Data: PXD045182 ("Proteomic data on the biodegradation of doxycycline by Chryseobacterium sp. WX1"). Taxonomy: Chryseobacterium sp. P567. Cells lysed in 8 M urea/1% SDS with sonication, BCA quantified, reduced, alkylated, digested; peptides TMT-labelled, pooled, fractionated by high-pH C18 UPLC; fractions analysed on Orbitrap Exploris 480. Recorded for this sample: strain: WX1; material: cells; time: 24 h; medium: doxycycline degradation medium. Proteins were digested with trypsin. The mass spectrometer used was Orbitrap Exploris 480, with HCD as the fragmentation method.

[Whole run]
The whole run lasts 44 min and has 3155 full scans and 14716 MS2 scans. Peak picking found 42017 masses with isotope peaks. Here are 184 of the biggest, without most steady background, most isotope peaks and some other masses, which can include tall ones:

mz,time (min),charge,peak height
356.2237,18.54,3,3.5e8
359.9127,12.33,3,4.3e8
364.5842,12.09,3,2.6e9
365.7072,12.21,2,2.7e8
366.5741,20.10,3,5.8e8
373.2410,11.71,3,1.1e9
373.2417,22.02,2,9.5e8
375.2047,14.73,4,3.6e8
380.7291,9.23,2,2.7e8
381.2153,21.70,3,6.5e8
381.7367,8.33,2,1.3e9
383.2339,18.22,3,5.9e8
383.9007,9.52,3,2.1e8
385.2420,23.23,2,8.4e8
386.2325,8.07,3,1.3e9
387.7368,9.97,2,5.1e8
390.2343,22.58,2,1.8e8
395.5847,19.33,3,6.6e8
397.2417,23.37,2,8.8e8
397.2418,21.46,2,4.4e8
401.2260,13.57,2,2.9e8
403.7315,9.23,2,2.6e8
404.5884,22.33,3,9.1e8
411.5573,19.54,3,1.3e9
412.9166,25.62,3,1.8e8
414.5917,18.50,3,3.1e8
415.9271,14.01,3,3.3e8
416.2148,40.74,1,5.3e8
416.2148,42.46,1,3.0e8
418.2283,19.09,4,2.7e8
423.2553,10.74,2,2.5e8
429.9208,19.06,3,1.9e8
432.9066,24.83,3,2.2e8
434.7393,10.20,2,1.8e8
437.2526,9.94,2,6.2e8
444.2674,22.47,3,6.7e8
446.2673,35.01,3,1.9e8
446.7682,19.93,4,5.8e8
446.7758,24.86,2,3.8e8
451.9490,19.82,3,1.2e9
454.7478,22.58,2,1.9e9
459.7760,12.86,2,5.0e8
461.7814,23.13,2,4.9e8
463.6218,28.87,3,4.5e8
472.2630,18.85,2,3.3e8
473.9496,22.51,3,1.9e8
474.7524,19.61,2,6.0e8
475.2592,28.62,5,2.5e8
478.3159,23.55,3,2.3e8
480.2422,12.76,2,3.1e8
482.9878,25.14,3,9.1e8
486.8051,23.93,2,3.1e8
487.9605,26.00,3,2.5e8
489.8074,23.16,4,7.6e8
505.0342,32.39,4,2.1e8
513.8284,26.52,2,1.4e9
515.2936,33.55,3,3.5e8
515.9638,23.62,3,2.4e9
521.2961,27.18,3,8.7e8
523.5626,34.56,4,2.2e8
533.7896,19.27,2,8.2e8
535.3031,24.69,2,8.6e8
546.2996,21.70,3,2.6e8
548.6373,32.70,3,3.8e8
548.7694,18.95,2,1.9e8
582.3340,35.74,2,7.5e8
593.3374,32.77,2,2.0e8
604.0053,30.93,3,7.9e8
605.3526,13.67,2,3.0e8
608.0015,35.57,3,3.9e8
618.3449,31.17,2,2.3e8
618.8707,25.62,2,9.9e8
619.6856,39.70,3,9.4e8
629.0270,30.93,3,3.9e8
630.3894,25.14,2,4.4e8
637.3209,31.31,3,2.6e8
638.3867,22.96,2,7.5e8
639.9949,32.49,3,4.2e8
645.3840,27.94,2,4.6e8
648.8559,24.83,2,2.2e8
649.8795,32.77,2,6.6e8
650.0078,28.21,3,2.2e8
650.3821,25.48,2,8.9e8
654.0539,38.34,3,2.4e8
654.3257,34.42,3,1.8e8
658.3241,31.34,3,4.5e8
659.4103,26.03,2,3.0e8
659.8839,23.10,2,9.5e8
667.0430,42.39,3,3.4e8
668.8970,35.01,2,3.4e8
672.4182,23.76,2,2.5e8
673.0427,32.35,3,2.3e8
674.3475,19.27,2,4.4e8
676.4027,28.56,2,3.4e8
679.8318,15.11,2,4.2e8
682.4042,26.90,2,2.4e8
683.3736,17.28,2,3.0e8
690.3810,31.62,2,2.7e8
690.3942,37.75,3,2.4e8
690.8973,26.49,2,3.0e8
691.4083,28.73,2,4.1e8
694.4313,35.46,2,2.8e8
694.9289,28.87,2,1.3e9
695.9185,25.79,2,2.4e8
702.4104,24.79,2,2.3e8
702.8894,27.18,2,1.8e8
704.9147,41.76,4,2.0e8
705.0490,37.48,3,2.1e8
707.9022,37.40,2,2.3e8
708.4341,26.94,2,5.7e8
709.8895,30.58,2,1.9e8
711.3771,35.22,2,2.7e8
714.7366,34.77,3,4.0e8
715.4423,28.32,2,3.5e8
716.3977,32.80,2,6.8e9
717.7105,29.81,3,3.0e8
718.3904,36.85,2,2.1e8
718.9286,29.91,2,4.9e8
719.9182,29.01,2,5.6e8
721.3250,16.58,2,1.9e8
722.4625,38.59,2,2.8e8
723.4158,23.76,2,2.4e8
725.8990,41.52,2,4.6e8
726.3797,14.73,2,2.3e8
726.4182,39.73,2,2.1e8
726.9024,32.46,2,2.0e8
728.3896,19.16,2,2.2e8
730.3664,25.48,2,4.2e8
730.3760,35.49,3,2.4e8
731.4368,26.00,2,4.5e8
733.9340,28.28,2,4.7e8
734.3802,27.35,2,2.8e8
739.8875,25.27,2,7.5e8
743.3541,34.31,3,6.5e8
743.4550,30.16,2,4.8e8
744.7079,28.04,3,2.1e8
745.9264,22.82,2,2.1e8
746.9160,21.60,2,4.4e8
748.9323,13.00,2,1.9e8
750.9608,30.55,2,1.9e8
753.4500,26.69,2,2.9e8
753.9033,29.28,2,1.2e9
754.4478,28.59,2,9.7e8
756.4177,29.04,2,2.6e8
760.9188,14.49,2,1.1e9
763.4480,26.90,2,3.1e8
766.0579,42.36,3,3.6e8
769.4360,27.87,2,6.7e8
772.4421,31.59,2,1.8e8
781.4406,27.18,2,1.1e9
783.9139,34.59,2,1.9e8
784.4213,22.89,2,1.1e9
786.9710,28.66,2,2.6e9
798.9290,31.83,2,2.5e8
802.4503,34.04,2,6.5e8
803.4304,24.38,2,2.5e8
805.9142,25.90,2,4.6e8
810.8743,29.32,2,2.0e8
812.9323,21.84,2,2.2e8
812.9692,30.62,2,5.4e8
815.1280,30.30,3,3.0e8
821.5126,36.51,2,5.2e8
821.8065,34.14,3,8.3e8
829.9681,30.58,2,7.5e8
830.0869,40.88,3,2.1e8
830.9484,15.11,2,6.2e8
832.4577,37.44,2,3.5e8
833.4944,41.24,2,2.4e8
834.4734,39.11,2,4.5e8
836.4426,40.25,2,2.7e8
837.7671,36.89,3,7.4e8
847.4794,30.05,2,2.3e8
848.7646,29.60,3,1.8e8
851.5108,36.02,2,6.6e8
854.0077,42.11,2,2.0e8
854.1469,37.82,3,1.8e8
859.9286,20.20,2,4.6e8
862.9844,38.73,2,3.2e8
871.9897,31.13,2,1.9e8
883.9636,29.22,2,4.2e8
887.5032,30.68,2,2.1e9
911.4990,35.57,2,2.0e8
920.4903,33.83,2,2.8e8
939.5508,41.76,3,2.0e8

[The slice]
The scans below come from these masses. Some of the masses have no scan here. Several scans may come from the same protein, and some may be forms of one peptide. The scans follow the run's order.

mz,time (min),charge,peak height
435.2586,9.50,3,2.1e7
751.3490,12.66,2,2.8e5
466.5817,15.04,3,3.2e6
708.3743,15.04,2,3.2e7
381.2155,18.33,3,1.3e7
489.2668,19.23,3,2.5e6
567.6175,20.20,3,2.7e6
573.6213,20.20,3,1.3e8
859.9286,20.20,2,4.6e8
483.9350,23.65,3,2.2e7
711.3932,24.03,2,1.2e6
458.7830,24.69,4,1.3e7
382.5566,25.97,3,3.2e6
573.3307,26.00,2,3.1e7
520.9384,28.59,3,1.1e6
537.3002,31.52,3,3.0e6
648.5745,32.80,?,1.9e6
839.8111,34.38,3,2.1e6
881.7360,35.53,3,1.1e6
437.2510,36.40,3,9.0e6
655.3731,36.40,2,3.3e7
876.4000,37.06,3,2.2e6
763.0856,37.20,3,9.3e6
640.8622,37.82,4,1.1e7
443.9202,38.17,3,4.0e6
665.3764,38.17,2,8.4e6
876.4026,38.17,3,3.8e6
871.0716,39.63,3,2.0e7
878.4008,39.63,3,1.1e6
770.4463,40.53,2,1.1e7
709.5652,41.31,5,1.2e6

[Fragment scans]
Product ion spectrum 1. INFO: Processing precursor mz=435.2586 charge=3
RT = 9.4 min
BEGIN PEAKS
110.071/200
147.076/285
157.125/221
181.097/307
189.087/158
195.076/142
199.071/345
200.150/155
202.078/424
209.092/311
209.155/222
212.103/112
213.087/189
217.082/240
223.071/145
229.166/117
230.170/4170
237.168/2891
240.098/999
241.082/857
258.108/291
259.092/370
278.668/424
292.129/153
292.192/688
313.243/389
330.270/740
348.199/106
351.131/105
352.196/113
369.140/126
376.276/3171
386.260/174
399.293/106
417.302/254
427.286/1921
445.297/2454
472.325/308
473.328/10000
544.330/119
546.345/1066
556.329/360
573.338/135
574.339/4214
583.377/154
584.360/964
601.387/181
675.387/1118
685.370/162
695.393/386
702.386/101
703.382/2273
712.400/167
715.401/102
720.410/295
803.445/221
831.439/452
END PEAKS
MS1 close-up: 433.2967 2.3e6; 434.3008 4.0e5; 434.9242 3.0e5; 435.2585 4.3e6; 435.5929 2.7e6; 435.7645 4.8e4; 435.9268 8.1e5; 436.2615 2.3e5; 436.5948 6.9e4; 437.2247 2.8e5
Matched peaks: 376.28 (y1), 473.33 (y2), 237.17 (y2^2+), 601.39 (y3), 445.30 (b2), 574.34 (b3), 703.38 (b4), 352.20 (b4^2+), 831.44 (b5), 583.38 (y3-18), 584.36 (y3-17), 427.29 (b2-18), 556.33 (b3-18), 278.67 (b3-18^2+), 685.37 (b4-18), 330.27 (a1), 417.30 (a2), 546.35 (a3), 675.39 (a4), 803.45 (a5), 189.09 (int. SE-28), 199.07 (int. SE-18), 217.08 (int. SE), 240.10 (int. EQ-18), 241.08 (int. EE-18), 258.11 (int. EQ), 259.09 (int. EE), 230.17 (cleaved tag)
Top candidate: K(tmt)SEEQPK(tmt)
Probability: 70%
Next best: n/a
From: Dihydrolipoamide acetyltransferase component of pyruvate dehydrogenase complex (EU348_21620, A0A411DTF4, Chryseobacterium indologenes), if the peptide is right

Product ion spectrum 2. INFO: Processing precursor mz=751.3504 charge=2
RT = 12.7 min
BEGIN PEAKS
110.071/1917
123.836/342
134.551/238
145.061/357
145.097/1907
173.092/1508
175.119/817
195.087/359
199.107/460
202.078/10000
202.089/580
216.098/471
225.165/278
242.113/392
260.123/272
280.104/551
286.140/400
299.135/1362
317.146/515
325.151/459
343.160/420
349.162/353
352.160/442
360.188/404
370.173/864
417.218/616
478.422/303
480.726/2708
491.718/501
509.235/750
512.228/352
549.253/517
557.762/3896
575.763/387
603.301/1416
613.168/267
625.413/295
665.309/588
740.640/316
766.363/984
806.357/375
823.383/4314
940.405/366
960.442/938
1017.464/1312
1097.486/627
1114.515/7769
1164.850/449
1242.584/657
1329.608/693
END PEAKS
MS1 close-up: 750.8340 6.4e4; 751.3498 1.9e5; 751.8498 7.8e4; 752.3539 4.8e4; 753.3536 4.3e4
Matched peaks: 175.12 (y1), 417.22 (y3), 603.30 (y4), 766.36 (y5), 823.38 (y6), 960.44 (y7), 480.73 (y7^2+), 1017.46 (y8), 509.24 (y8^2+), 1114.52 (y9), 557.76 (y9^2+), 1242.58 (y11), 1329.61 (y12), 665.31 (y12^2+), 173.09 (b2), 260.12 (b3), 317.15 (b4), 806.36 (y6-17), 1097.49 (y9-17), 549.25 (y9-17^2+), 242.11 (b3-18), 299.14 (b4-18), 370.17 (b5-18), 145.10 (a2), 145.06 (int. SG), 195.09 (int. GH), 216.10 (int. ASG), 349.16 (int. PGHG), 512.23 (int. PGHGY), 110.07 (imm(H))
Top candidate: TASGAPGHGYWQNR
Probability: 99%
Next best: n/a
From: M1 family peptidase (EU348_06215, A0A411DKA6, Chryseobacterium indologenes)

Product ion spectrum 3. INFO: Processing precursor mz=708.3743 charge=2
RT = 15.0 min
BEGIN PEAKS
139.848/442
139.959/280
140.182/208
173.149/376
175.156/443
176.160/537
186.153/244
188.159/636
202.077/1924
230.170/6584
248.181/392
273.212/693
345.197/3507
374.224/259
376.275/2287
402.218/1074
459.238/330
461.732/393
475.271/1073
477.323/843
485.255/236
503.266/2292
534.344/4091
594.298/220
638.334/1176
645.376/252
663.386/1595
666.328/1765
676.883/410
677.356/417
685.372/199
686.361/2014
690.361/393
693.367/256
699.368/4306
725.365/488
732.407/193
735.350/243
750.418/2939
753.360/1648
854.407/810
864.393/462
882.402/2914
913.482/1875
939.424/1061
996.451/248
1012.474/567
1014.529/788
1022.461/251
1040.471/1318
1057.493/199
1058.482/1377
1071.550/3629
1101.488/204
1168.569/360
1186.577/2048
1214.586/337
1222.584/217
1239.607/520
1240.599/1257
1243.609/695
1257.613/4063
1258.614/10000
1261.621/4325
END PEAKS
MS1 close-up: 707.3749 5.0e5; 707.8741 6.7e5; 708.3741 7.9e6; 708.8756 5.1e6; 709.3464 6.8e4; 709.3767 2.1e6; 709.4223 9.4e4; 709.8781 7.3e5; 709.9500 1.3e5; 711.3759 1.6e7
Matched peaks: 376.28 (y1), 477.32 (y2), 534.34 (y3), 663.39 (y4), 750.42 (y5), 913.48 (y6), 1014.53 (y7), 1071.55 (y8), 345.20 (b1), 402.22 (b2), 503.27 (b3), 666.33 (b4), 753.36 (b5), 882.40 (b6), 939.42 (b7), 1040.47 (b8), 645.38 (y4-18), 732.41 (y5-18), 485.26 (b3-18), 735.35 (b5-18), 864.39 (b6-18), 1022.46 (b8-18), 374.22 (a2), 475.27 (a3), 638.33 (a4), 725.37 (a5), 854.41 (a6), 1012.47 (a8), 699.37 (parent-18^2+), 230.17 (cleaved tag)
Top candidate: (tmt)-DGTYSEGTK(tmt)
Probability: 99%
Next best: n/a
From: M1 family peptidase (EU348_06215, A0A411DKA6, Chryseobacterium indologenes)

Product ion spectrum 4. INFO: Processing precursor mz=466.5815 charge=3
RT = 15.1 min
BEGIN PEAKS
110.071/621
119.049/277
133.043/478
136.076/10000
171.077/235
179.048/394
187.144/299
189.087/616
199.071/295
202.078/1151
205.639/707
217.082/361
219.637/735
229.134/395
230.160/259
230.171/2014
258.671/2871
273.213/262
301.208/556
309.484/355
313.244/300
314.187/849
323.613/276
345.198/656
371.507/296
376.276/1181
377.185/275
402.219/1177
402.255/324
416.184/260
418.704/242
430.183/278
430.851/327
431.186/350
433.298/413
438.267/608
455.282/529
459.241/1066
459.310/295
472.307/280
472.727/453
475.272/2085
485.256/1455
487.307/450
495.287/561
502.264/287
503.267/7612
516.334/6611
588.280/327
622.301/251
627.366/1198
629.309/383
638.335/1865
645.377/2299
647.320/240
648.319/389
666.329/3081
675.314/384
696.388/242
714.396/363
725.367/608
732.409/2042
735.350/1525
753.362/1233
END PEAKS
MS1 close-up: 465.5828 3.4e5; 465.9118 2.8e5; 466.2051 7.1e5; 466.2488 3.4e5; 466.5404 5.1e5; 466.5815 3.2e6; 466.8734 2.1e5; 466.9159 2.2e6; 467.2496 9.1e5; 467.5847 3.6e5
Relative to scan 3, this peptide measures about 18.01 Da lighter. The peaks in common include that scan's b1, b2, b3, b4, b5 and y1. Shifted by that mass: that scan's y2 to 459.31, y3 to 516.33, y4 to 645.38, y5 to 732.41.
Matched peaks: 376.28 (y1), 459.31 (y2), 230.16 (y2^2+), 516.33 (y3), 258.67 (y3^2+), 645.38 (y4), 732.41 (y5), 345.20 (b1), 402.22 (b2), 503.27 (b3), 666.33 (b4), 753.36 (b5), 627.37 (y4-18), 314.19 (y4-18^2+), 714.40 (y5-18), 485.26 (b3-18), 648.32 (b4-18), 735.35 (b5-18), 475.27 (a3), 638.34 (a4), 725.37 (a5), 189.09 (int. SE-28), 199.07 (int. SE-18), 217.08 (int. SE), 136.08 (imm(Y)), 230.17 (cleaved tag)
Top candidate: (tmt)-DGTYSEGT(-h2o)K(tmt)
Probability: 90%
Next best: n/a
From: M1 family peptidase (EU348_06215, A0A411DKA6, Chryseobacterium indologenes)

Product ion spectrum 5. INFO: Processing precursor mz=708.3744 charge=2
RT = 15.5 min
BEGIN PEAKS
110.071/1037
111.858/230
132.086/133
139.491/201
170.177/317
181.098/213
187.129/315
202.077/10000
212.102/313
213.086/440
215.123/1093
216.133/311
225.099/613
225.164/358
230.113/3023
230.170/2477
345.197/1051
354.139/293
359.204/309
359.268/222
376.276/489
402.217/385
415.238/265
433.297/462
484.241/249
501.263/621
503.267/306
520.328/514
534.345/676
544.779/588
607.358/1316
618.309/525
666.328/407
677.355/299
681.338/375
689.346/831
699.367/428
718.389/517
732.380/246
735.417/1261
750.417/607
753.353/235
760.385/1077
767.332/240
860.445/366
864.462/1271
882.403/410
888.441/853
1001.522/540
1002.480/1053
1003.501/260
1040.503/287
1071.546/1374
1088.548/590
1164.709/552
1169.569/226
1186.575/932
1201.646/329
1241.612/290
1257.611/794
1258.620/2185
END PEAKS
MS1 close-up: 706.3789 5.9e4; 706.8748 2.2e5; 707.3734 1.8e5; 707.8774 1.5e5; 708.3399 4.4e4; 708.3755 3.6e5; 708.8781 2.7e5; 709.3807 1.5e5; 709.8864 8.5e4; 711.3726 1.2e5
The same precursor as scan 3. Recurring here: scan 3's b3, b4, b5, b6, y1, y3, y5 and y8.
Matched peaks: 376.28 (y1), 534.35 (y3), 750.42 (y5), 1071.55 (y8), 345.20 (b1), 402.22 (b2), 503.27 (b3), 666.33 (b4), 753.35 (b5), 882.40 (b6), 699.37 (parent-18^2+), 230.17 (cleaved tag)
Top candidate: (tmt)-DGTYSEGTK(tmt)
Probability: 90%
Next best: n/a
From: M1 family peptidase (EU348_06215, A0A411DKA6, Chryseobacterium indologenes)

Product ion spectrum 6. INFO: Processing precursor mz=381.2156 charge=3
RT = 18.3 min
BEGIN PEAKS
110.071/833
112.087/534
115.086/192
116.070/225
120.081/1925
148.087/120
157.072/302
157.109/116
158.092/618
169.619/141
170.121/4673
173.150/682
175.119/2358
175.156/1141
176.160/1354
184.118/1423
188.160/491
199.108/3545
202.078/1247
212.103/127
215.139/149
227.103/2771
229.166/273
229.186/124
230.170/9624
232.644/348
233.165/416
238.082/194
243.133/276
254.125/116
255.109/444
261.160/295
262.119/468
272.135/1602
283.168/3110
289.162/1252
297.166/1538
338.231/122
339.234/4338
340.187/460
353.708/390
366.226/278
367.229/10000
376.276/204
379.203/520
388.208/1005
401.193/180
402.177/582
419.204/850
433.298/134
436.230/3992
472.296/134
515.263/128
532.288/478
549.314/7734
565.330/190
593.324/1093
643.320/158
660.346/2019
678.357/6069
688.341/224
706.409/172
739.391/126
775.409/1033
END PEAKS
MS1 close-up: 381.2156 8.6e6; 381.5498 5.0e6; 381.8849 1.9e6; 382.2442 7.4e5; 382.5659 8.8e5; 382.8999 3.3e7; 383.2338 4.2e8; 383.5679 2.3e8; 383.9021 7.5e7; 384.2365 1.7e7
Matched peaks: 175.12 (y1), 289.16 (y2), 436.23 (y3), 549.31 (y4), 678.36 (y5), 775.41 (y6), 388.21 (y6^2+), 367.23 (b1), 184.12 (b1^2+), 232.64 (b2^2+), 593.32 (b3), 297.17 (b3^2+), 706.41 (b4), 353.71 (b4^2+), 157.11 (y1-18), 158.09 (y1-17), 272.14 (y2-17), 419.20 (y3-17), 532.29 (y4-17), 660.35 (y5-18), 379.20 (y6-18^2+), 339.23 (a1), 565.33 (a3), 199.11 (int. PE-28), 215.14 (int. EL-28), 227.10 (int. PE), 233.17 (int. LF-28), 243.13 (int. EL), 261.16 (int. LF), 262.12 (int. FN), 340.19 (int. PEL), 110.07 (imm(H)), 112.09 (imm(R-17)), 120.08 (imm(F)), 230.17 (cleaved tag)
Top candidate: (tmt)-HPELFNR
Probability: 99%
Next best: n/a
From: Phospholipase (EU348_16685, A0A411DQT8, Chryseobacterium indologenes)

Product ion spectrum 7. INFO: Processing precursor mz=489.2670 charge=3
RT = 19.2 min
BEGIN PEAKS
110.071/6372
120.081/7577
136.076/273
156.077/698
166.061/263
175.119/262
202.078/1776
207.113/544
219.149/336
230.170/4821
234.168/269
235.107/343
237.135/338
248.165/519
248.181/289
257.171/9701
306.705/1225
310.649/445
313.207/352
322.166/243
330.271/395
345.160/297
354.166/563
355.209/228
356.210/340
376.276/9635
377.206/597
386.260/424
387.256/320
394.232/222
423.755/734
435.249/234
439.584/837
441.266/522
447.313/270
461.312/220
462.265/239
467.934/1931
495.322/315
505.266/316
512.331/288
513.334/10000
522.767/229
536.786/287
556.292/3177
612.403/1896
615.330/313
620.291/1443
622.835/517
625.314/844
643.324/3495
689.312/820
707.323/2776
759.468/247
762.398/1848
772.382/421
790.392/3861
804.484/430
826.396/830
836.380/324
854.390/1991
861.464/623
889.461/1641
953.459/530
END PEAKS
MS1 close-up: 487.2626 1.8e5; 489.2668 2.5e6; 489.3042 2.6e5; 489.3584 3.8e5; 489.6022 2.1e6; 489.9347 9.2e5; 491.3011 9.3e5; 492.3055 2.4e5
Matched peaks: 376.28 (y1), 513.33 (y2), 257.17 (y2^2+), 612.40 (y3), 306.71 (y3^2+), 759.47 (y4), 423.76 (y5^2+), 377.21 (b1), 505.27 (b2), 620.29 (b3), 707.32 (b4), 854.39 (b5), 953.46 (b6), 495.32 (y2-18), 536.79 (y7-17^2+), 441.27 (b2-64), 556.29 (b3-64), 643.32 (b4-64), 689.31 (b4-18), 790.39 (b5-64), 836.38 (b5-18), 889.46 (b6-64), 826.40 (a5), 467.93 (parent-64^3+), 207.11 (int. SF-28), 235.11 (int. SF), 237.14 (int. VH), 110.07 (imm(H)), 120.08 (imm(F)), 230.17 (cleaved tag)
Top candidate: (tmt)-M(ox)QDSFVHK(tmt)
Probability: 99%
Next best: n/a
From: Protein-L-isoaspartate O-methyltransferase (pcm, A0A411DMJ6, Chryseobacterium indologenes)

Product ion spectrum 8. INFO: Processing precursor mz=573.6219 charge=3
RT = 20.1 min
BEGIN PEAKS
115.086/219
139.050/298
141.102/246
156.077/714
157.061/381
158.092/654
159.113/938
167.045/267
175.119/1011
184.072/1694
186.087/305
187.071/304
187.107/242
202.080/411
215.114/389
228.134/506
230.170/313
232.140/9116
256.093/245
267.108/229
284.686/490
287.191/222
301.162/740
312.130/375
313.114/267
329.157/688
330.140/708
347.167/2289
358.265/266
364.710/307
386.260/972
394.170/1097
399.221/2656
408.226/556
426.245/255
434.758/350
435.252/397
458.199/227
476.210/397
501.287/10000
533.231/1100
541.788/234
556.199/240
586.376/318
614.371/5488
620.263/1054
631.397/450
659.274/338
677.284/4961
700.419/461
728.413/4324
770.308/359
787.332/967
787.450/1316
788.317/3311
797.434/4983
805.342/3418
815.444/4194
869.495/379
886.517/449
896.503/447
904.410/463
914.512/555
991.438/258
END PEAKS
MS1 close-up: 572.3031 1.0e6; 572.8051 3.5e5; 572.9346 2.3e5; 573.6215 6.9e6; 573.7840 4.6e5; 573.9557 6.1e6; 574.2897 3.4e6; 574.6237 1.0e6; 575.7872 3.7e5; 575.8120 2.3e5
Matched peaks: 175.12 (y1), 232.14 (y2), 347.17 (y3), 476.21 (y4), 533.23 (y5), 620.26 (y6), 677.28 (y7), 805.34 (y8), 904.41 (y9), 991.44 (y10), 287.19 (b1), 386.26 (b2), 501.29 (b3), 614.37 (b4), 728.41 (b5), 815.44 (b6), 914.51 (b7), 158.09 (y1-17), 215.11 (y2-17), 329.16 (y3-18), 330.14 (y3-17), 458.20 (y4-18), 659.27 (y7-18), 787.33 (y8-18), 788.32 (y8-17), 394.17 (y8-18^2+), 797.43 (b6-18), 896.50 (b7-18), 358.27 (a2), 586.38 (a4), 700.42 (a5), 787.45 (a6), 886.52 (a7), 159.11 (int. SV-28), 186.09 (int. QG), 187.07 (int. GE), 187.11 (int. SV), 228.13 (int. IN), 230.17 (cleaved tag)
Top candidate: (tmt)-GVDINSVQGSGEN(deam)GR
Probability: 99%
Next best: n/a
From: Dihydrolipoamide acetyltransferase component of pyruvate dehydrogenase complex (EU348_21620, A0A411DTF4, Chryseobacterium indologenes)

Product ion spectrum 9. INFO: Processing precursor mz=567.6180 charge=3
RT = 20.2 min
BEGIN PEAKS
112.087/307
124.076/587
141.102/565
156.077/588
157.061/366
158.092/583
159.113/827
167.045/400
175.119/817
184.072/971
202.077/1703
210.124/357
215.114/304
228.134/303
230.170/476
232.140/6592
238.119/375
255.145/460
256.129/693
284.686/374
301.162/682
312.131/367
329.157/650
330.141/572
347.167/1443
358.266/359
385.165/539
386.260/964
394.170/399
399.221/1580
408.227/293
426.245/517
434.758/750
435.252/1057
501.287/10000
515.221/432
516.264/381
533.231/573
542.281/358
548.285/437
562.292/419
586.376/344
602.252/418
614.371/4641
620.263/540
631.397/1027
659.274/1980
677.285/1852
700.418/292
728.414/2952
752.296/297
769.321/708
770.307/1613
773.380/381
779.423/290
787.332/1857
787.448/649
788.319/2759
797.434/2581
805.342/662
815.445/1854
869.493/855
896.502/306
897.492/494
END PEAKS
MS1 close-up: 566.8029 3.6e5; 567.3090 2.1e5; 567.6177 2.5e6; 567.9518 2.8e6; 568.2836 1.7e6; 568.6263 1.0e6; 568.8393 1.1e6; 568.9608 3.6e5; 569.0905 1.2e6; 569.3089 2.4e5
Relative to scan 8, this peptide measures about 18.01 Da lighter. Shared peaks include that scan's b2, b3, b4, b5, b6, y1 and y2. Moved by the same mass: that scan's y3 to 329.16, y5 to 515.22, y6 to 602.25, y7 to 659.27, y8 to 787.33.
Matched peaks: 175.12 (y1), 232.14 (y2), 329.16 (y3), 515.22 (y5), 602.25 (y6), 659.27 (y7), 330.14 (y7^2+), 787.33 (y8), 394.17 (y8^2+), 386.26 (b2), 501.29 (b3), 614.37 (b4), 728.41 (b5), 815.45 (b6), 158.09 (y1-17), 215.11 (y2-17), 312.13 (y3-17), 769.32 (y8-18), 770.31 (y8-17), 385.17 (y8-18^2+), 797.43 (b6-18), 896.50 (b7-18), 897.49 (b7-17), 358.27 (a2), 586.38 (a4), 700.42 (a5), 787.45 (a6), 228.13 (int. IN), 112.09 (imm(R-17)), 230.17 (cleaved tag)
Top candidate: (tmt)-GVDINSVQGSGEN(-nh3)GR
Probability: 75%
Next best: n/a
From: Dihydrolipoamide acetyltransferase component of pyruvate dehydrogenase complex (EU348_21620, A0A411DTF4, Chryseobacterium indologenes), if the peptide is right

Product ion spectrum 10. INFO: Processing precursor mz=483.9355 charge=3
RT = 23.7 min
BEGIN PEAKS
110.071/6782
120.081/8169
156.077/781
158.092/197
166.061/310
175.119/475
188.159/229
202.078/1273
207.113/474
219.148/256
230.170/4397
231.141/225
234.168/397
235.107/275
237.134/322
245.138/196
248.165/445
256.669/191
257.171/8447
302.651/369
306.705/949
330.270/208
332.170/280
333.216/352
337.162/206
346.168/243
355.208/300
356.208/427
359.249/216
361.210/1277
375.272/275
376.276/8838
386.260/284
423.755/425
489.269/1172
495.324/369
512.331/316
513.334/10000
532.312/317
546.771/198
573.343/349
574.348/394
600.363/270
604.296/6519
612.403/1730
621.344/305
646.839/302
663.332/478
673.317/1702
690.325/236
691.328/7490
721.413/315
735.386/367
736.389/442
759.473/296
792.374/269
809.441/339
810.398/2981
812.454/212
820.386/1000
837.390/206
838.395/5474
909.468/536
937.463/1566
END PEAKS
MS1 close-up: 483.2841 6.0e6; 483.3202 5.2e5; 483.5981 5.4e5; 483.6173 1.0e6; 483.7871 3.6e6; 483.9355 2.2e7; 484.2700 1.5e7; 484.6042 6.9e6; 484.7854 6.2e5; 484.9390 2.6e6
Relative to scan 7, the neutral mass is about 15.99 Da lighter. Shared peaks include that scan's y1, y2, y2^2+, y3, y3^2+, y4 and y5^2+. Moved by the same mass: that scan's b1 to 361.21, b2 to 489.27, b3 to 604.30, b4 to 691.33, b5 to 838.40.
Matched peaks: 376.28 (y1), 513.33 (y2), 257.17 (y2^2+), 612.40 (y3), 306.71 (y3^2+), 759.47 (y4), 423.76 (y5^2+), 361.21 (b1), 489.27 (b2), 604.30 (b3), 691.33 (b4), 838.40 (b5), 937.46 (b6), 359.25 (y1-17), 495.32 (y2-18), 673.32 (b4-18), 820.39 (b5-18), 333.22 (a1), 663.33 (a4), 810.40 (a5), 909.47 (a6), 207.11 (int. SF-28), 235.11 (int. SF), 237.13 (int. VH), 110.07 (imm(H)), 120.08 (imm(F)), 230.17 (cleaved tag)
Top candidate: (tmt)-MQDSFVHK(tmt)
Probability: 99%
Next best: n/a
From: Protein-L-isoaspartate O-methyltransferase (pcm, A0A411DMJ6, Chryseobacterium indologenes)

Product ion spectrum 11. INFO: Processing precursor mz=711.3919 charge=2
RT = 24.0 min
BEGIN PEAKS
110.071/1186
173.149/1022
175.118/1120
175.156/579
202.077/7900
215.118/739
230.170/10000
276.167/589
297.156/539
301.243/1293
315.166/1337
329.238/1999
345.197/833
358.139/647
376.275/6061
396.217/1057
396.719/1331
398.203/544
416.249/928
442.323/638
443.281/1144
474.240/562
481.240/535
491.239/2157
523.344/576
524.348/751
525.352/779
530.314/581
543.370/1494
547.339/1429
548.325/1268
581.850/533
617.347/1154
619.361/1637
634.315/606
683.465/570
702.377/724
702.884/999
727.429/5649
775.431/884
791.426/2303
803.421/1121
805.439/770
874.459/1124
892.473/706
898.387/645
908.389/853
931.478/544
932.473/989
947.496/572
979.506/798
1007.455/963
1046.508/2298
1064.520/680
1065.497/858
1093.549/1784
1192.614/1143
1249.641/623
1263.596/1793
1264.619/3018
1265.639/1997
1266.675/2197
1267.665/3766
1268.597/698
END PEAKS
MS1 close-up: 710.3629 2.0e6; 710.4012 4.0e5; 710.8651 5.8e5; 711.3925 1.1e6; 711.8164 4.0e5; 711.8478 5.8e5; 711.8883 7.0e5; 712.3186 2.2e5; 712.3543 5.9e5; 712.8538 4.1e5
Matched peaks: 376.28 (y1), 548.33 (y3), 619.36 (y4), 805.44 (y5), 892.47 (y6), 979.51 (y7), 1093.55 (y8), 329.24 (b1), 443.28 (b2), 530.31 (b3), 617.35 (b4), 803.42 (b5), 874.46 (b6), 931.48 (b7), 1046.51 (b8), 301.24 (a1), 775.43 (a5), 702.88 (parent-17^2+), 230.17 (cleaved tag)
Top candidate: (tmt)-VNSSWAGDK(tmt)
Probability: 99%
Next best: n/a
From: Dihydrolipoamide acetyltransferase component of pyruvate dehydrogenase complex (EU348_21620, A0A411DTF4, Chryseobacterium indologenes)

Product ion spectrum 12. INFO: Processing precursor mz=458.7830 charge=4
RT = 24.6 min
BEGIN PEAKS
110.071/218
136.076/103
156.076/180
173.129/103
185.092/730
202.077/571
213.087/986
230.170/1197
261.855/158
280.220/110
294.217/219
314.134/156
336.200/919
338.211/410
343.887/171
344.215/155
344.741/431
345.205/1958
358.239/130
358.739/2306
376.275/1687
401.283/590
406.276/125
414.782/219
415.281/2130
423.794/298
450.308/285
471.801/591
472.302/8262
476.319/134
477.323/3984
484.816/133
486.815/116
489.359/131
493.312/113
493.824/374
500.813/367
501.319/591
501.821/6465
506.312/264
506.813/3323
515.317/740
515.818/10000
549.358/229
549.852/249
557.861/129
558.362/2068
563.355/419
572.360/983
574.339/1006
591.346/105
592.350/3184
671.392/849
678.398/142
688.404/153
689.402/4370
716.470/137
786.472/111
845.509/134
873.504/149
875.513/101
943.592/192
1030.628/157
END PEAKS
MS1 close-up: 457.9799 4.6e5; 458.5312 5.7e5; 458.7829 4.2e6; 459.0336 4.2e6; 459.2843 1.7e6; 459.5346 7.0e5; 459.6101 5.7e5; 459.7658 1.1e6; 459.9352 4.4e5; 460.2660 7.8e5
Matched peaks: 376.28 (y1), 477.32 (y2), 592.35 (y3), 689.40 (y4), 345.21 (y4^2+), 294.22 (b1^2+), 716.47 (b2), 358.74 (b2^2+), 415.28 (b3^2+), 943.59 (b4), 472.30 (b4^2+), 1030.63 (b5), 515.82 (b5^2+), 572.36 (b6^2+), 678.40 (b8^2+), 574.34 (y3-18), 671.39 (y4-18), 336.20 (y4-18^2+), 406.28 (b3-18^2+), 506.81 (b5-18^2+), 563.36 (b6-18^2+), 185.09 (int. PD-28), 213.09 (int. PD), 314.13 (int. PDT), 230.17 (cleaved tag)
Top candidate: (tmt)-K(tmt)EINSIPDTK(tmt)
Probability: 50%
Next best: (tmt)-K(tmt)EINSLPDTK(tmt) (50%)
Leucine and isoleucine cannot be told apart here.
From: Dihydrolipoamide acetyltransferase component of pyruvate dehydrogenase complex (EU348_21620, A0A411DTF4, Chryseobacterium indologenes)

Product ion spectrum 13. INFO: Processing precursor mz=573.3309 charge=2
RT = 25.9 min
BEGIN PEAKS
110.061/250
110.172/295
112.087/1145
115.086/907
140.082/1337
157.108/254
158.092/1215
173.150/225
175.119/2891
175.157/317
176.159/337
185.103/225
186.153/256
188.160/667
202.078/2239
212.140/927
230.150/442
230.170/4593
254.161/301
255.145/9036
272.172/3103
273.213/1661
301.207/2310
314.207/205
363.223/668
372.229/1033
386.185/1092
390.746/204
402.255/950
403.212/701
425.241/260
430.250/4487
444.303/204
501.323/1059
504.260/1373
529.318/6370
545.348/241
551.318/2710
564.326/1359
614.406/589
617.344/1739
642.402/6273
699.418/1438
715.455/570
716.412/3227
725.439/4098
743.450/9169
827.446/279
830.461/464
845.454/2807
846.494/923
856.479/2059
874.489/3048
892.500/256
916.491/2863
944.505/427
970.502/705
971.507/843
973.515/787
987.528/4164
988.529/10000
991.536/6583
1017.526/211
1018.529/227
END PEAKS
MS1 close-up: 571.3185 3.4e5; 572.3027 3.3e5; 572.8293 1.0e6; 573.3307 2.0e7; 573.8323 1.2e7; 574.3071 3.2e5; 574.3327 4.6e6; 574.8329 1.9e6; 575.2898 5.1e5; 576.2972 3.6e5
Matched peaks: 175.12 (y1), 272.17 (y2), 403.21 (y3), 504.26 (y4), 617.34 (y5), 716.41 (y6), 845.45 (y7), 301.21 (b1), 430.25 (b2), 529.32 (b3), 642.40 (b4), 743.45 (b5), 874.49 (b6), 157.11 (y1-18), 158.09 (y1-17), 254.16 (y2-18), 255.15 (y2-17), 386.19 (y3-17), 827.45 (y7-18), 725.44 (b5-18), 856.48 (b6-18), 273.21 (a1), 402.26 (a2), 501.32 (a3), 614.41 (a4), 715.46 (a5), 846.49 (a6), 564.33 (parent-18^2+), 314.21 (int. VIT), 112.09 (imm(R-17)), 230.17 (cleaved tag)
Top candidate: (tmt)-AEVITMPR
Probability: 99%
Next best: n/a
From: Dihydrolipoamide acetyltransferase component of pyruvate dehydrogenase complex (EU348_21620, A0A411DTF4, Chryseobacterium indologenes)

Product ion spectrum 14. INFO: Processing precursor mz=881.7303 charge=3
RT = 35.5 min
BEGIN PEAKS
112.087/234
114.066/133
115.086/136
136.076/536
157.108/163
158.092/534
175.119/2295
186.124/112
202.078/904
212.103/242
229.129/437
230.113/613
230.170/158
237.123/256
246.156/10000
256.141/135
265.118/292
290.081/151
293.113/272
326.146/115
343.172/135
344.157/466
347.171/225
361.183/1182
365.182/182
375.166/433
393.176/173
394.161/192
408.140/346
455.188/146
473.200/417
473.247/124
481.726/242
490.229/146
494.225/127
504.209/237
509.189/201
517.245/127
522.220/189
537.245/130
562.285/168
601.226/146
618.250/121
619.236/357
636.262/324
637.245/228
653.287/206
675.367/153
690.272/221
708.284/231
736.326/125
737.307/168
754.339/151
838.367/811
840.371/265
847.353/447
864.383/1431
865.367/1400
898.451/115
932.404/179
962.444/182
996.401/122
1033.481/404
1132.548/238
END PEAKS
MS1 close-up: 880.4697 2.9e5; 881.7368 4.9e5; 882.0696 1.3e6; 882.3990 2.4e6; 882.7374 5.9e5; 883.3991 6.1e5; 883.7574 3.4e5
Matched peaks: 175.12 (y1), 246.16 (y2), 537.25 (y5), 996.40 (y9), 562.29 (b3), 675.37 (b4), 962.44 (b7), 1033.48 (b8), 1132.55 (b9), 157.11 (y1-18), 158.09 (y1-17), 229.13 (y2-17), 473.25 (y5-64), 932.40 (y9-64), 898.45 (b7-64), 290.08 (int. C(cam)E), 504.21 (int. C(cam)ELT), 112.09 (imm(R-17)), 230.17 (cleaved tag)
Top candidate: (tmt)-M(ox)ANLGDDAVLC(cam)ELTNEDGSM(ox)AR
Probability: 90%
Next best: n/a
From: 3,4-dihydroxy-2-butanone 4-phosphate synthase (ribB, A0A1Z3W4Q5, Chryseobacterium indologenes)

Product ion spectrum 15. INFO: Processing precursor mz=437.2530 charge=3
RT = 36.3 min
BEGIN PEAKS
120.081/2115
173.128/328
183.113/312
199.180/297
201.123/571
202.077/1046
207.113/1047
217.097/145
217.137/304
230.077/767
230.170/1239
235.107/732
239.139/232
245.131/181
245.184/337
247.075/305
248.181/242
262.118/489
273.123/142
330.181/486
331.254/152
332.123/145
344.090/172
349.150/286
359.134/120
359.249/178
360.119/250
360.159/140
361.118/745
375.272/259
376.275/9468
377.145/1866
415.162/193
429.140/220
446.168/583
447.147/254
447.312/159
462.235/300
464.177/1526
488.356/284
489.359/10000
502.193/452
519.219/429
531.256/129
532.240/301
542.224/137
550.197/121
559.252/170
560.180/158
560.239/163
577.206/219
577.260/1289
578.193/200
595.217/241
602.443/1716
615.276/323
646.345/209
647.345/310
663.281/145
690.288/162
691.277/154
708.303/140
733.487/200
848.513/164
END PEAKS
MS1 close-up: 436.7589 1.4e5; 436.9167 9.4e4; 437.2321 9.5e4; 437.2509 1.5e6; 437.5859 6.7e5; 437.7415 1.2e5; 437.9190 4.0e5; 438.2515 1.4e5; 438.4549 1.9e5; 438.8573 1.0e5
Matched peaks: 376.28 (y1), 489.36 (y2), 245.18 (y2^2+), 602.44 (y3), 733.49 (y4), 848.51 (y5), 201.12 (b2), 462.24 (b4), 577.26 (b5), 708.30 (b6), 359.25 (y1-17), 183.11 (b2-18), 330.18 (b3-18), 559.25 (b5-18), 560.24 (b5-17), 690.29 (b6-18), 691.28 (b6-17), 173.13 (a2), 207.11 (int. SF-28), 217.10 (int. SF-18), 217.14 (int. MI-28), 230.08 (int. ND), 235.11 (int. SF), 245.13 (int. MI), 247.08 (int. DM), 262.12 (int. FN), 349.15 (int. SFN), 360.16 (int. DMI), 361.12 (int. NDM), 377.15 (int. FND), 464.18 (int. SFND), 120.08 (imm(F)), 230.17 (cleaved tag)
Top candidate: ISFNDMIIK(tmt)
Probability: 98%
Next best: n/a
From: Dihydrolipoamide acetyltransferase component of pyruvate dehydrogenase complex (EU348_21620, A0A411DTF4, Chryseobacterium indologenes)

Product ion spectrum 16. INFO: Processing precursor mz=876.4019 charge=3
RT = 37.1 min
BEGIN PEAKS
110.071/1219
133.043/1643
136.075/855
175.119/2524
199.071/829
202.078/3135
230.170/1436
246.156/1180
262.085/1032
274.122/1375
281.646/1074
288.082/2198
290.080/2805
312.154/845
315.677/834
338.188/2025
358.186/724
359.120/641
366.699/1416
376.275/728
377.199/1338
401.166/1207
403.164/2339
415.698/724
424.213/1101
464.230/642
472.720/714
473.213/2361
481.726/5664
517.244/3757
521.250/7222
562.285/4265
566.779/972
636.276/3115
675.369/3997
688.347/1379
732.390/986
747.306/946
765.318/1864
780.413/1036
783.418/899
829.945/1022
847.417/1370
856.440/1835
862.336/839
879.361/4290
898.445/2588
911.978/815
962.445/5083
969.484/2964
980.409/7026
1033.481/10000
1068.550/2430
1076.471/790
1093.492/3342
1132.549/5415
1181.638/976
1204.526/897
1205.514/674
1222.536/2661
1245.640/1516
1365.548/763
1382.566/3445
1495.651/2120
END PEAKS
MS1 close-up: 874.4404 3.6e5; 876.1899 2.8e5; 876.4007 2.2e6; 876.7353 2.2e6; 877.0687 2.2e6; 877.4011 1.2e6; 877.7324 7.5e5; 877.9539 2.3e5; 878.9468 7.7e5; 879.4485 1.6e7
Relative to scan 14, this peptide measures about 15.99 Da lighter. Shared peaks include that scan's b3, b4, b7, b8, b9, y1 and y2. Moved by the same mass: that scan's y5 to 521.25, y9 to 980.41.
Matched peaks: 175.12 (y1), 246.16 (y2), 464.23 (y4), 521.25 (y5), 636.28 (y6), 765.32 (y7), 879.36 (y8), 980.41 (y9), 1093.49 (y10), 1222.54 (y11), 1382.57 (y12), 1495.65 (y13), 562.29 (b3), 675.37 (b4), 732.39 (b5), 847.42 (b6), 962.45 (b7), 1033.48 (b8), 1132.55 (b9), 1245.64 (b10), 747.31 (y7-18), 862.34 (y8-17), 1076.47 (y10-17), 1204.53 (y11-18), 1205.51 (y11-17), 1365.55 (y12-17), 783.42 (b6-64), 898.45 (b7-64), 969.48 (b8-64), 1068.55 (b9-64), 1181.64 (b10-64), 262.09 (int. C(cam)E-28), 274.12 (int. LC(cam)), 288.08 (int. GDD), 290.08 (int. C(cam)E), 359.12 (int. NED), 401.17 (int. LGDD), 403.16 (int. LC(cam)E), 133.04 (imm(C(cam))), 230.17 (cleaved tag)
Top candidate: (tmt)-M(ox)ANLGDDAVLC(cam)ELTNEDGSMAR
Probability: 99%
Next best: n/a
From: 3,4-dihydroxy-2-butanone 4-phosphate synthase (ribB, A0A1Z3W4Q5, Chryseobacterium indologenes)

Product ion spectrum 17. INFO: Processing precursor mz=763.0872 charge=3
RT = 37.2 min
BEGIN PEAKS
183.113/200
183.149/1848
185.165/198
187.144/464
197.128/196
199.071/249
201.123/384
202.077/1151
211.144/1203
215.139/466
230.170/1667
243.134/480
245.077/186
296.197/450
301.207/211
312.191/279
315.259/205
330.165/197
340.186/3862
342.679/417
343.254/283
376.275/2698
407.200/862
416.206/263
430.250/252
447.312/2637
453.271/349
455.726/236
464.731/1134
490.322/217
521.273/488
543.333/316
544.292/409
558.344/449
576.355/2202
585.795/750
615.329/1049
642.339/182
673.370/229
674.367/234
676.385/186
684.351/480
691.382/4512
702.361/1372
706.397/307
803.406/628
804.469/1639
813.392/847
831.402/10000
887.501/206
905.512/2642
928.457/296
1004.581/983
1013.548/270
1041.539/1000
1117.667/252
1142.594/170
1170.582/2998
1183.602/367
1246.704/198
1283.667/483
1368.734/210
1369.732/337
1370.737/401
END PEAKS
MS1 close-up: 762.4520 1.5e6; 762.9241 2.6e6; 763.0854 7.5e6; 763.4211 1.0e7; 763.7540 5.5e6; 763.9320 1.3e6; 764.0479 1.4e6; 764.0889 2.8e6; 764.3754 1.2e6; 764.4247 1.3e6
Matched peaks: 376.28 (y1), 447.31 (y2), 576.36 (y3), 691.38 (y4), 804.47 (y5), 905.51 (y6), 1004.58 (y7), 1117.67 (y8), 1246.70 (y9), 301.21 (b1), 430.25 (b2), 544.29 (b3), 615.33 (b4), 702.36 (b5), 831.40 (b6), 928.46 (b7), 1041.54 (b8), 1170.58 (b9), 1283.67 (b10), 558.34 (y3-18), 673.37 (y4-18), 887.50 (y6-18), 684.35 (b5-18), 813.39 (b6-18), 674.37 (a5), 803.41 (a6), 1013.55 (a8), 1142.59 (a9), 183.11 (int. VT-18), 183.15 (int. PI-28), 187.14 (int. TL-28), 197.13 (int. TL-18), 201.12 (int. VT), 211.14 (int. PI), 215.14 (int. TL), 243.13 (int. IE), 245.08 (int. DE), 330.17 (int. TLD), 340.19 (int. EPI), 453.27 (int. PIEI), 230.17 (cleaved tag)
Top candidate: (tmt)-AENASEPIEIVTLDEAK(tmt)
Probability: 99%
Next best: n/a
From: M1 family peptidase (EU348_06215, A0A411DKA6, Chryseobacterium indologenes)

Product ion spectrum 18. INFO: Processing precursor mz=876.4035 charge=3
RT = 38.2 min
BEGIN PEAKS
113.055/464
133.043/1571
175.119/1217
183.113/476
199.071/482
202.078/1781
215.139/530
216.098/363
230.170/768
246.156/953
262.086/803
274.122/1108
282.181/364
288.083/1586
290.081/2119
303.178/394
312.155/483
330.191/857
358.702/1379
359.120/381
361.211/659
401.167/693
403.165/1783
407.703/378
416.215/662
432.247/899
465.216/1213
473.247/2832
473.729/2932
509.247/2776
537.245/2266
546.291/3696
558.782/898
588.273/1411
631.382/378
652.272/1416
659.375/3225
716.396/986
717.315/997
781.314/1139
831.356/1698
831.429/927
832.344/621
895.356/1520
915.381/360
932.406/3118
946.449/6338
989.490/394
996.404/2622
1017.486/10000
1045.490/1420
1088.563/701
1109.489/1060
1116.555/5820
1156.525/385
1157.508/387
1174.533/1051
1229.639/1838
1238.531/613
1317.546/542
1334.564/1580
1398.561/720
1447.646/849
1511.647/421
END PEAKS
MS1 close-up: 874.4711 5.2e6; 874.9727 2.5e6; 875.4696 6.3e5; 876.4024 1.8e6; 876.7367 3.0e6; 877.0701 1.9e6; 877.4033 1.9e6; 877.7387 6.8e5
Relative to scan 14, the neutral mass is about 15.98 Da lighter. The peaks in common include scan 14's y1, y2, y5 and y9. Shifted by that mass: scan 14's b3 to 546.29, b4 to 659.38, b7 to 946.45, b8 to 1017.49, b9 to 1116.56.
Matched peaks: 175.12 (y1), 246.16 (y2), 537.25 (y5), 652.27 (y6), 781.31 (y7), 895.36 (y8), 996.40 (y9), 1109.49 (y10), 1238.53 (y11), 1398.56 (y12), 1511.65 (y13), 361.21 (b1), 432.25 (b2), 546.29 (b3), 659.38 (b4), 716.40 (b5), 831.43 (b6), 946.45 (b7), 1017.49 (b8), 1116.56 (b9), 1229.64 (b10), 473.25 (y5-64), 588.27 (y6-64), 717.32 (y7-64), 831.36 (y8-64), 932.41 (y9-64), 1045.49 (y10-64), 1174.53 (y11-64), 1334.56 (y12-64), 1447.65 (y13-64), 631.38 (a4), 989.49 (a8), 1088.56 (a9), 215.14 (int. LT), 216.10 (int. TN), 262.09 (int. C(cam)E-28), 274.12 (int. LC(cam)), 288.08 (int. GDD), 290.08 (int. C(cam)E), 359.12 (int. NED), 401.17 (int. LGDD), 403.17 (int. LC(cam)E), 133.04 (imm(C(cam))), 230.17 (cleaved tag)
Top candidate: (tmt)-MANLGDDAVLC(cam)ELTNEDGSM(ox)AR
Probability: 99%
Next best: n/a
From: 3,4-dihydroxy-2-butanone 4-phosphate synthase (ribB, A0A1Z3W4Q5, Chryseobacterium indologenes)

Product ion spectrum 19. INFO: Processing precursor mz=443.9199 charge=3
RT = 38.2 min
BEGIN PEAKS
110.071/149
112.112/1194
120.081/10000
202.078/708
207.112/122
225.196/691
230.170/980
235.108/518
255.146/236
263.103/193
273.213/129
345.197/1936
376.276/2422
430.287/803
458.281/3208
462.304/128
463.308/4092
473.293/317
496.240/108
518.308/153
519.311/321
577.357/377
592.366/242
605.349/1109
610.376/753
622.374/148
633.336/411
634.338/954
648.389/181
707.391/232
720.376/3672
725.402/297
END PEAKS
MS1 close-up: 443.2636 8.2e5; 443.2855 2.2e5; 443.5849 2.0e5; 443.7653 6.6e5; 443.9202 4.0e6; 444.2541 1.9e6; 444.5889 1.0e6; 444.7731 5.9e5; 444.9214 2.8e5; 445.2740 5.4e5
Matched peaks: 376.28 (y1), 463.31 (y2), 610.38 (y3), 725.40 (y4), 345.20 (b1), 458.28 (b2), 605.35 (b3), 720.38 (b4), 592.37 (y3-18), 707.39 (y4-18), 430.29 (a2), 577.36 (a3), 207.11 (int. FS-28), 235.11 (int. FS), 263.10 (int. FD), 120.08 (imm(F)), 230.17 (cleaved tag)
Top candidate: (tmt)-DLFDFSK(tmt)
Probability: 99%
Next best: n/a
From: Protein-L-isoaspartate O-methyltransferase (pcm, A0A411DMJ6, Chryseobacterium indologenes)

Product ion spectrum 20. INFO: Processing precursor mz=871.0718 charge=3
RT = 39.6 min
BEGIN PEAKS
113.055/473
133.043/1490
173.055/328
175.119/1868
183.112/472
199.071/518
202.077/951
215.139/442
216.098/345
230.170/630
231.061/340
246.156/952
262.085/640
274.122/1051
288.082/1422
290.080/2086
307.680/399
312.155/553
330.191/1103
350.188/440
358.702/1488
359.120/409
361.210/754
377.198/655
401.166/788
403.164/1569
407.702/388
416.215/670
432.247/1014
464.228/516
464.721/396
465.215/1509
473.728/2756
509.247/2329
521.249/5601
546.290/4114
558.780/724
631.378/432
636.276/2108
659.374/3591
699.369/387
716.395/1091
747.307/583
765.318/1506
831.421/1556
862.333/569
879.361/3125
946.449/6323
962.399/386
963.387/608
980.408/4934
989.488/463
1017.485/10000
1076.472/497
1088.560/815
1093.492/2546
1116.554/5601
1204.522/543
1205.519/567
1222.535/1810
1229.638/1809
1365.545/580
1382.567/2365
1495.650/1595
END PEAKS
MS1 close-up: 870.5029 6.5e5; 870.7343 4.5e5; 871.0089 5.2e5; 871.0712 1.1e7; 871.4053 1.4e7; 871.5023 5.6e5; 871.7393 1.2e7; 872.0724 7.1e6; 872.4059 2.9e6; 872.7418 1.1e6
Compared with scan 16, the neutral mass is about 15.99 Da lighter. The peaks in common include scan 16's y6, y7, y8, y9, y10, y11, y12 and y13. Moved by the same mass: that scan's b3 to 546.29, b4 to 659.37, b5 to 716.40, b6 to 831.42, b7 to 946.45.
Matched peaks: 175.12 (y1), 246.16 (y2), 377.20 (y3), 464.23 (y4), 521.25 (y5), 636.28 (y6), 765.32 (y7), 879.36 (y8), 980.41 (y9), 1093.49 (y10), 1222.54 (y11), 1382.57 (y12), 1495.65 (y13), 361.21 (b1), 432.25 (b2), 546.29 (b3), 659.37 (b4), 716.40 (b5), 831.42 (b6), 946.45 (b7), 1017.49 (b8), 1116.55 (b9), 1229.64 (b10), 747.31 (y7-18), 862.33 (y8-17), 962.40 (y9-18), 963.39 (y9-17), 1076.47 (y10-17), 1204.52 (y11-18), 1205.52 (y11-17), 1365.55 (y12-17), 699.37 (b5-17), 631.38 (a4), 989.49 (a8), 1088.56 (a9), 173.06 (int. GD), 215.14 (int. LT), 216.10 (int. TN), 231.06 (int. DD), 262.09 (int. C(cam)E-28), 274.12 (int. LC(cam)), 288.08 (int. GDD), 290.08 (int. C(cam)E), 359.12 (int. NED), 401.17 (int. LGDD), 403.16 (int. LC(cam)E), 133.04 (imm(C(cam))), 230.17 (cleaved tag)
Top candidate: (tmt)-MANLGDDAVLC(cam)ELTNEDGSMAR
Probability: 99%
Next best: n/a
From: 3,4-dihydroxy-2-butanone 4-phosphate synthase (ribB, A0A1Z3W4Q5, Chryseobacterium indologenes)

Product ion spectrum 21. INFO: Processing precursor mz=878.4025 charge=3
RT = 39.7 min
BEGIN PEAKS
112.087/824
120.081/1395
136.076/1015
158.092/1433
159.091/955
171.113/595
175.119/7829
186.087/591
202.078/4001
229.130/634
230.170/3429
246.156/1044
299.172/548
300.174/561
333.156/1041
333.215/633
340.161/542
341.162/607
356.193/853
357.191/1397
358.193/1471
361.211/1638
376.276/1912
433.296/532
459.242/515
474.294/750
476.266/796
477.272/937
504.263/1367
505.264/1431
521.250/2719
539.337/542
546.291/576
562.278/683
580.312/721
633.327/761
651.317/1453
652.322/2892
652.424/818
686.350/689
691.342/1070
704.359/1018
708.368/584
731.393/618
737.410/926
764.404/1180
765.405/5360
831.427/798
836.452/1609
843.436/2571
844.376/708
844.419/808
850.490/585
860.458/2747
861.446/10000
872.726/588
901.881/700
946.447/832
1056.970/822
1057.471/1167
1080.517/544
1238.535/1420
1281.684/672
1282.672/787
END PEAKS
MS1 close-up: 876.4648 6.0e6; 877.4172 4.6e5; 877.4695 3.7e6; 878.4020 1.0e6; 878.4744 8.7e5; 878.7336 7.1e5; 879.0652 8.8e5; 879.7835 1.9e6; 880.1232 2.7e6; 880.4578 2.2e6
Matched peaks: 175.12 (y1), 246.16 (y2), 521.25 (y5), 844.38 (y15^2+), 901.88 (y16^2+), 361.21 (b1), 546.29 (b3), 831.43 (b6), 946.45 (b7), 158.09 (y1-17), 229.13 (y2-17), 333.22 (a1), 872.73 (parent-17^3+), 299.17 (int. ANL), 356.19 (int. ANLG), 112.09 (imm(R-17)), 230.17 (cleaved tag)
Top candidate: (tmt)-MANLGDDAVLC(cam)ELTNEDGSMAR with a sodium ion in place of a proton (+21.982 Da) (unlocalised)
Probability: 40%
Next best: n/a
From: 3,4-dihydroxy-2-butanone 4-phosphate synthase (ribB, A0A1Z3W4Q5, Chryseobacterium indologenes), if the peptide is right

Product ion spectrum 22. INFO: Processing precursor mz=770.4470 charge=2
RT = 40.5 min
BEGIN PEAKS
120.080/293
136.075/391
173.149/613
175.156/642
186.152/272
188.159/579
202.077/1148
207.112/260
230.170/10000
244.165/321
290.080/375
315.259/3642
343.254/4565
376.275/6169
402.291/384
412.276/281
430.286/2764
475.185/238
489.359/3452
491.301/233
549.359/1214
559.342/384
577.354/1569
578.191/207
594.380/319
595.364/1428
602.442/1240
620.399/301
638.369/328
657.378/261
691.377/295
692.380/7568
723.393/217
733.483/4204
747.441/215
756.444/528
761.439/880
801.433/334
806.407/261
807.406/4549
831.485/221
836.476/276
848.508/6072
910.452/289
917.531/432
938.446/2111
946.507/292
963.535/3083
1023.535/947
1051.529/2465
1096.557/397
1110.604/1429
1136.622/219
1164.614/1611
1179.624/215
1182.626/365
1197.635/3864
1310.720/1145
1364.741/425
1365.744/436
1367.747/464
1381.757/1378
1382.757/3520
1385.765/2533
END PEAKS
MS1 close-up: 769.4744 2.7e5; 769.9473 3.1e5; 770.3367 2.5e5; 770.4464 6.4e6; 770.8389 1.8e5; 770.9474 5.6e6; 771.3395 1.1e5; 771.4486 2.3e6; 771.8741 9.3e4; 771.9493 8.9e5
Relative to scan 15, the neutral mass is about 230.14 Da heavier. Shared peaks include that scan's y1, y2, y3, y4 and y5. Shifted by that mass: scan 15's b4 to 692.38, b5 to 807.41, b6 to 938.45.
Matched peaks: 376.28 (y1), 489.36 (y2), 602.44 (y3), 733.48 (y4), 848.51 (y5), 963.54 (y6), 1110.60 (y7), 1197.64 (y8), 343.25 (b1), 430.29 (b2), 577.35 (b3), 692.38 (b4), 807.41 (b5), 938.45 (b6), 1051.53 (b7), 1164.61 (b8), 831.49 (y5-17), 946.51 (y6-17), 1179.62 (y8-18), 412.28 (b2-18), 559.34 (b3-18), 315.26 (a1), 402.29 (a2), 549.36 (a3), 910.45 (a6), 1023.54 (a7), 1136.62 (a8), 761.44 (parent-18^2+), 475.19 (int. N(deam)DMI), 120.08 (imm(F)), 230.17 (cleaved tag)
Top candidate: (tmt)-ISFN(deam)DMIIK(tmt)
Probability: 99%
Next best: n/a
From: Dihydrolipoamide acetyltransferase component of pyruvate dehydrogenase complex (EU348_21620, A0A411DTF4, Chryseobacterium indologenes)

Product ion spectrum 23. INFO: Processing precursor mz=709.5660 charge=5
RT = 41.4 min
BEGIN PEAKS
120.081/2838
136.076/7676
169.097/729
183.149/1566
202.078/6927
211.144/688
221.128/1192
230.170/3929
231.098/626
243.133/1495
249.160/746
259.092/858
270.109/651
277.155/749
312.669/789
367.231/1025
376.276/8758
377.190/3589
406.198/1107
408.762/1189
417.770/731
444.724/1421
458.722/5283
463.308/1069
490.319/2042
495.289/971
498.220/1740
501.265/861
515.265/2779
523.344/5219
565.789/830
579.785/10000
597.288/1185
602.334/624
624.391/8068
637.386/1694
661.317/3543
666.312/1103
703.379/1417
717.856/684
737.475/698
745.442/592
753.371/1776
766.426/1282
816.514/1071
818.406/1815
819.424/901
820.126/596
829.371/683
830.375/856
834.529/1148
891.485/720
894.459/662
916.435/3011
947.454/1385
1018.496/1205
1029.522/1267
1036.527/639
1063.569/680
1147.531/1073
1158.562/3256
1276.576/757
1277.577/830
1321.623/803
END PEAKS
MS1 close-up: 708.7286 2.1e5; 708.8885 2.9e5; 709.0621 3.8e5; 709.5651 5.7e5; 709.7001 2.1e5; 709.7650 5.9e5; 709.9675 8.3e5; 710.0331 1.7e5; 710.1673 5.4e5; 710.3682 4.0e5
Matched peaks: 376.28 (y1), 523.34 (y2), 624.39 (y3), 737.48 (y4), 834.53 (y5), 417.77 (y5^2+), 367.23 (b1), 495.29 (b2), 312.67 (b3^2+), 753.37 (b4), 377.19 (b4^2+), 916.44 (b5), 458.72 (b5^2+), 1029.52 (b6), 515.27 (b6^2+), 1158.56 (b7), 579.79 (b7^2+), 1321.62 (b8), 661.32 (b8^2+), 717.86 (b9^2+), 816.51 (y5-18), 408.76 (y5-18^2+), 183.15 (int. PL-28), 211.14 (int. PL), 231.10 (int. TE), 243.13 (int. LE), 249.16 (int. YL-28), 259.09 (int. EE), 277.16 (int. YL), 406.20 (int. EYL), 602.33 (int. EDK(tmt)), 703.38 (int. EDK(tmt)T), 120.08 (imm(F)), 136.08 (imm(Y)), 230.17 (cleaved tag)
Top candidate: (tmt)-HQEEYLEYLEEAEDK(tmt)TEDPLTFK(tmt)
Probability: 99%
Next best: n/a
From: Uncharacterized protein (EU348_05340, A0A411DJV2, Chryseobacterium indologenes)

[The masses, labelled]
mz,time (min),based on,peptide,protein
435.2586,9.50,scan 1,K(tmt)SEEQPK(tmt) (uncertain),"Dihydrolipoamide acetyltransferase component of pyruvate dehydrogenase complex (A0A411DTF4), if the peptide is right"
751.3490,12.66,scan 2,TASGAPGHGYWQNR,M1 family peptidase (A0A411DKA6)
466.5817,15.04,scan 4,(tmt)-DGTYSEGT(-h2o)K(tmt),M1 family peptidase (A0A411DKA6)
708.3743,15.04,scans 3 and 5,(tmt)-DGTYSEGTK(tmt),M1 family peptidase (A0A411DKA6)
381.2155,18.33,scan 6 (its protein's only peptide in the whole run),(tmt)-HPELFNR,Phospholipase (A0A411DQT8) (rests on one peptide)
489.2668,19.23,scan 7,(tmt)-M(ox)QDSFVHK(tmt),pcm
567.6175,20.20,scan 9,(tmt)-GVDINSVQGSGEN(-nh3)GR (uncertain),"Dihydrolipoamide acetyltransferase component of pyruvate dehydrogenase complex (A0A411DTF4), if the peptide is right"
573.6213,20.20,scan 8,(tmt)-GVDINSVQGSGEN(deam)GR,Dihydrolipoamide acetyltransferase component of pyruvate dehydrogenase complex (A0A411DTF4)
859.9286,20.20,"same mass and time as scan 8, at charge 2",(tmt)-GVDINSVQGSGEN(deam)GR,Dihydrolipoamide acetyltransferase component of pyruvate dehydrogenase complex (A0A411DTF4)
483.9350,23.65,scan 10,(tmt)-MQDSFVHK(tmt),pcm
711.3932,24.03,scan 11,(tmt)-VNSSWAGDK(tmt),Dihydrolipoamide acetyltransferase component of pyruvate dehydrogenase complex (A0A411DTF4)
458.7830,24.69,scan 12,(tmt)-K(tmt)EINSIPDTK(tmt) (I or L uncertain),Dihydrolipoamide acetyltransferase component of pyruvate dehydrogenase complex (A0A411DTF4)
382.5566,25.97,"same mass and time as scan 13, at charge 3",(tmt)-AEVITMPR,Dihydrolipoamide acetyltransferase component of pyruvate dehydrogenase complex (A0A411DTF4)
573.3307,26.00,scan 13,(tmt)-AEVITMPR,Dihydrolipoamide acetyltransferase component of pyruvate dehydrogenase complex (A0A411DTF4)
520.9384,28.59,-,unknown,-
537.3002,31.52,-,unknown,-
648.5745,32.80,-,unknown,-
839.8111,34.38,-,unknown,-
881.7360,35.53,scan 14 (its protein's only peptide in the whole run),(tmt)-M(ox)ANLGDDAVLC(cam)ELTNEDGSM(ox)AR,ribB (rests on one peptide)
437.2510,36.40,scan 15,ISFNDMIIK(tmt),Dihydrolipoamide acetyltransferase component of pyruvate dehydrogenase complex (A0A411DTF4)
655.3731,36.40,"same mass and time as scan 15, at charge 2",ISFNDMIIK(tmt),Dihydrolipoamide acetyltransferase component of pyruvate dehydrogenase complex (A0A411DTF4)
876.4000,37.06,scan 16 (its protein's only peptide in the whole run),(tmt)-M(ox)ANLGDDAVLC(cam)ELTNEDGSMAR,ribB (rests on one peptide)
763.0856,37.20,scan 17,(tmt)-AENASEPIEIVTLDEAK(tmt),M1 family peptidase (A0A411DKA6)
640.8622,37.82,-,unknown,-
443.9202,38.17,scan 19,(tmt)-DLFDFSK(tmt),pcm
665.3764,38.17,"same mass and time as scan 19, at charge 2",(tmt)-DLFDFSK(tmt),pcm
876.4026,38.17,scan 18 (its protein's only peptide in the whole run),(tmt)-MANLGDDAVLC(cam)ELTNEDGSM(ox)AR,ribB (rests on one peptide)
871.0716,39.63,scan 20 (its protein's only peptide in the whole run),(tmt)-MANLGDDAVLC(cam)ELTNEDGSMAR,ribB (rests on one peptide)
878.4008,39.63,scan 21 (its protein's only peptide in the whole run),"(tmt)-MANLGDDAVLC(cam)ELTNEDGSMAR and a sodium ion in place of a proton (+21.982 Da), position not fixed by the fragments (only a guess)","ribB, if the peptide is right (rests on one peptide)"
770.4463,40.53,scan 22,(tmt)-ISFN(deam)DMIIK(tmt),Dihydrolipoamide acetyltransferase component of pyruvate dehydrogenase complex (A0A411DTF4)
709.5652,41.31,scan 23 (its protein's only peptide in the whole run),(tmt)-HQEEYLEYLEEAEDK(tmt)TEDPLTFK(tmt),Uncharacterized protein (A0A411DJV2) (rests on one peptide)

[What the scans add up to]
- Scans 2, 3, 4, 5 and 17: 3 peptides of M1 family peptidase (EU348_06215, A0A411DKA6, Chryseobacterium indologenes). These scans cover residues 50-63, 285-301 and 413-421 of its 795 residues.
- Scans 7, 10 and 19: 2 peptides of Protein-L-isoaspartate O-methyltransferase (pcm, A0A411DMJ6, Chryseobacterium indologenes). These scans cover residues 1-8 and 114-120 of its 216 residues.
- Scans 8, 11, 12, 13, 15 and 22: 5 peptides of Dihydrolipoamide acetyltransferase component of pyruvate dehydrogenase complex (EU348_21620, A0A411DTF4, Chryseobacterium indologenes). These scans cover residues 2-9, 258-272, 350-368 and 380-388 of its 531 residues. Scans 1 and 9 may belong here too.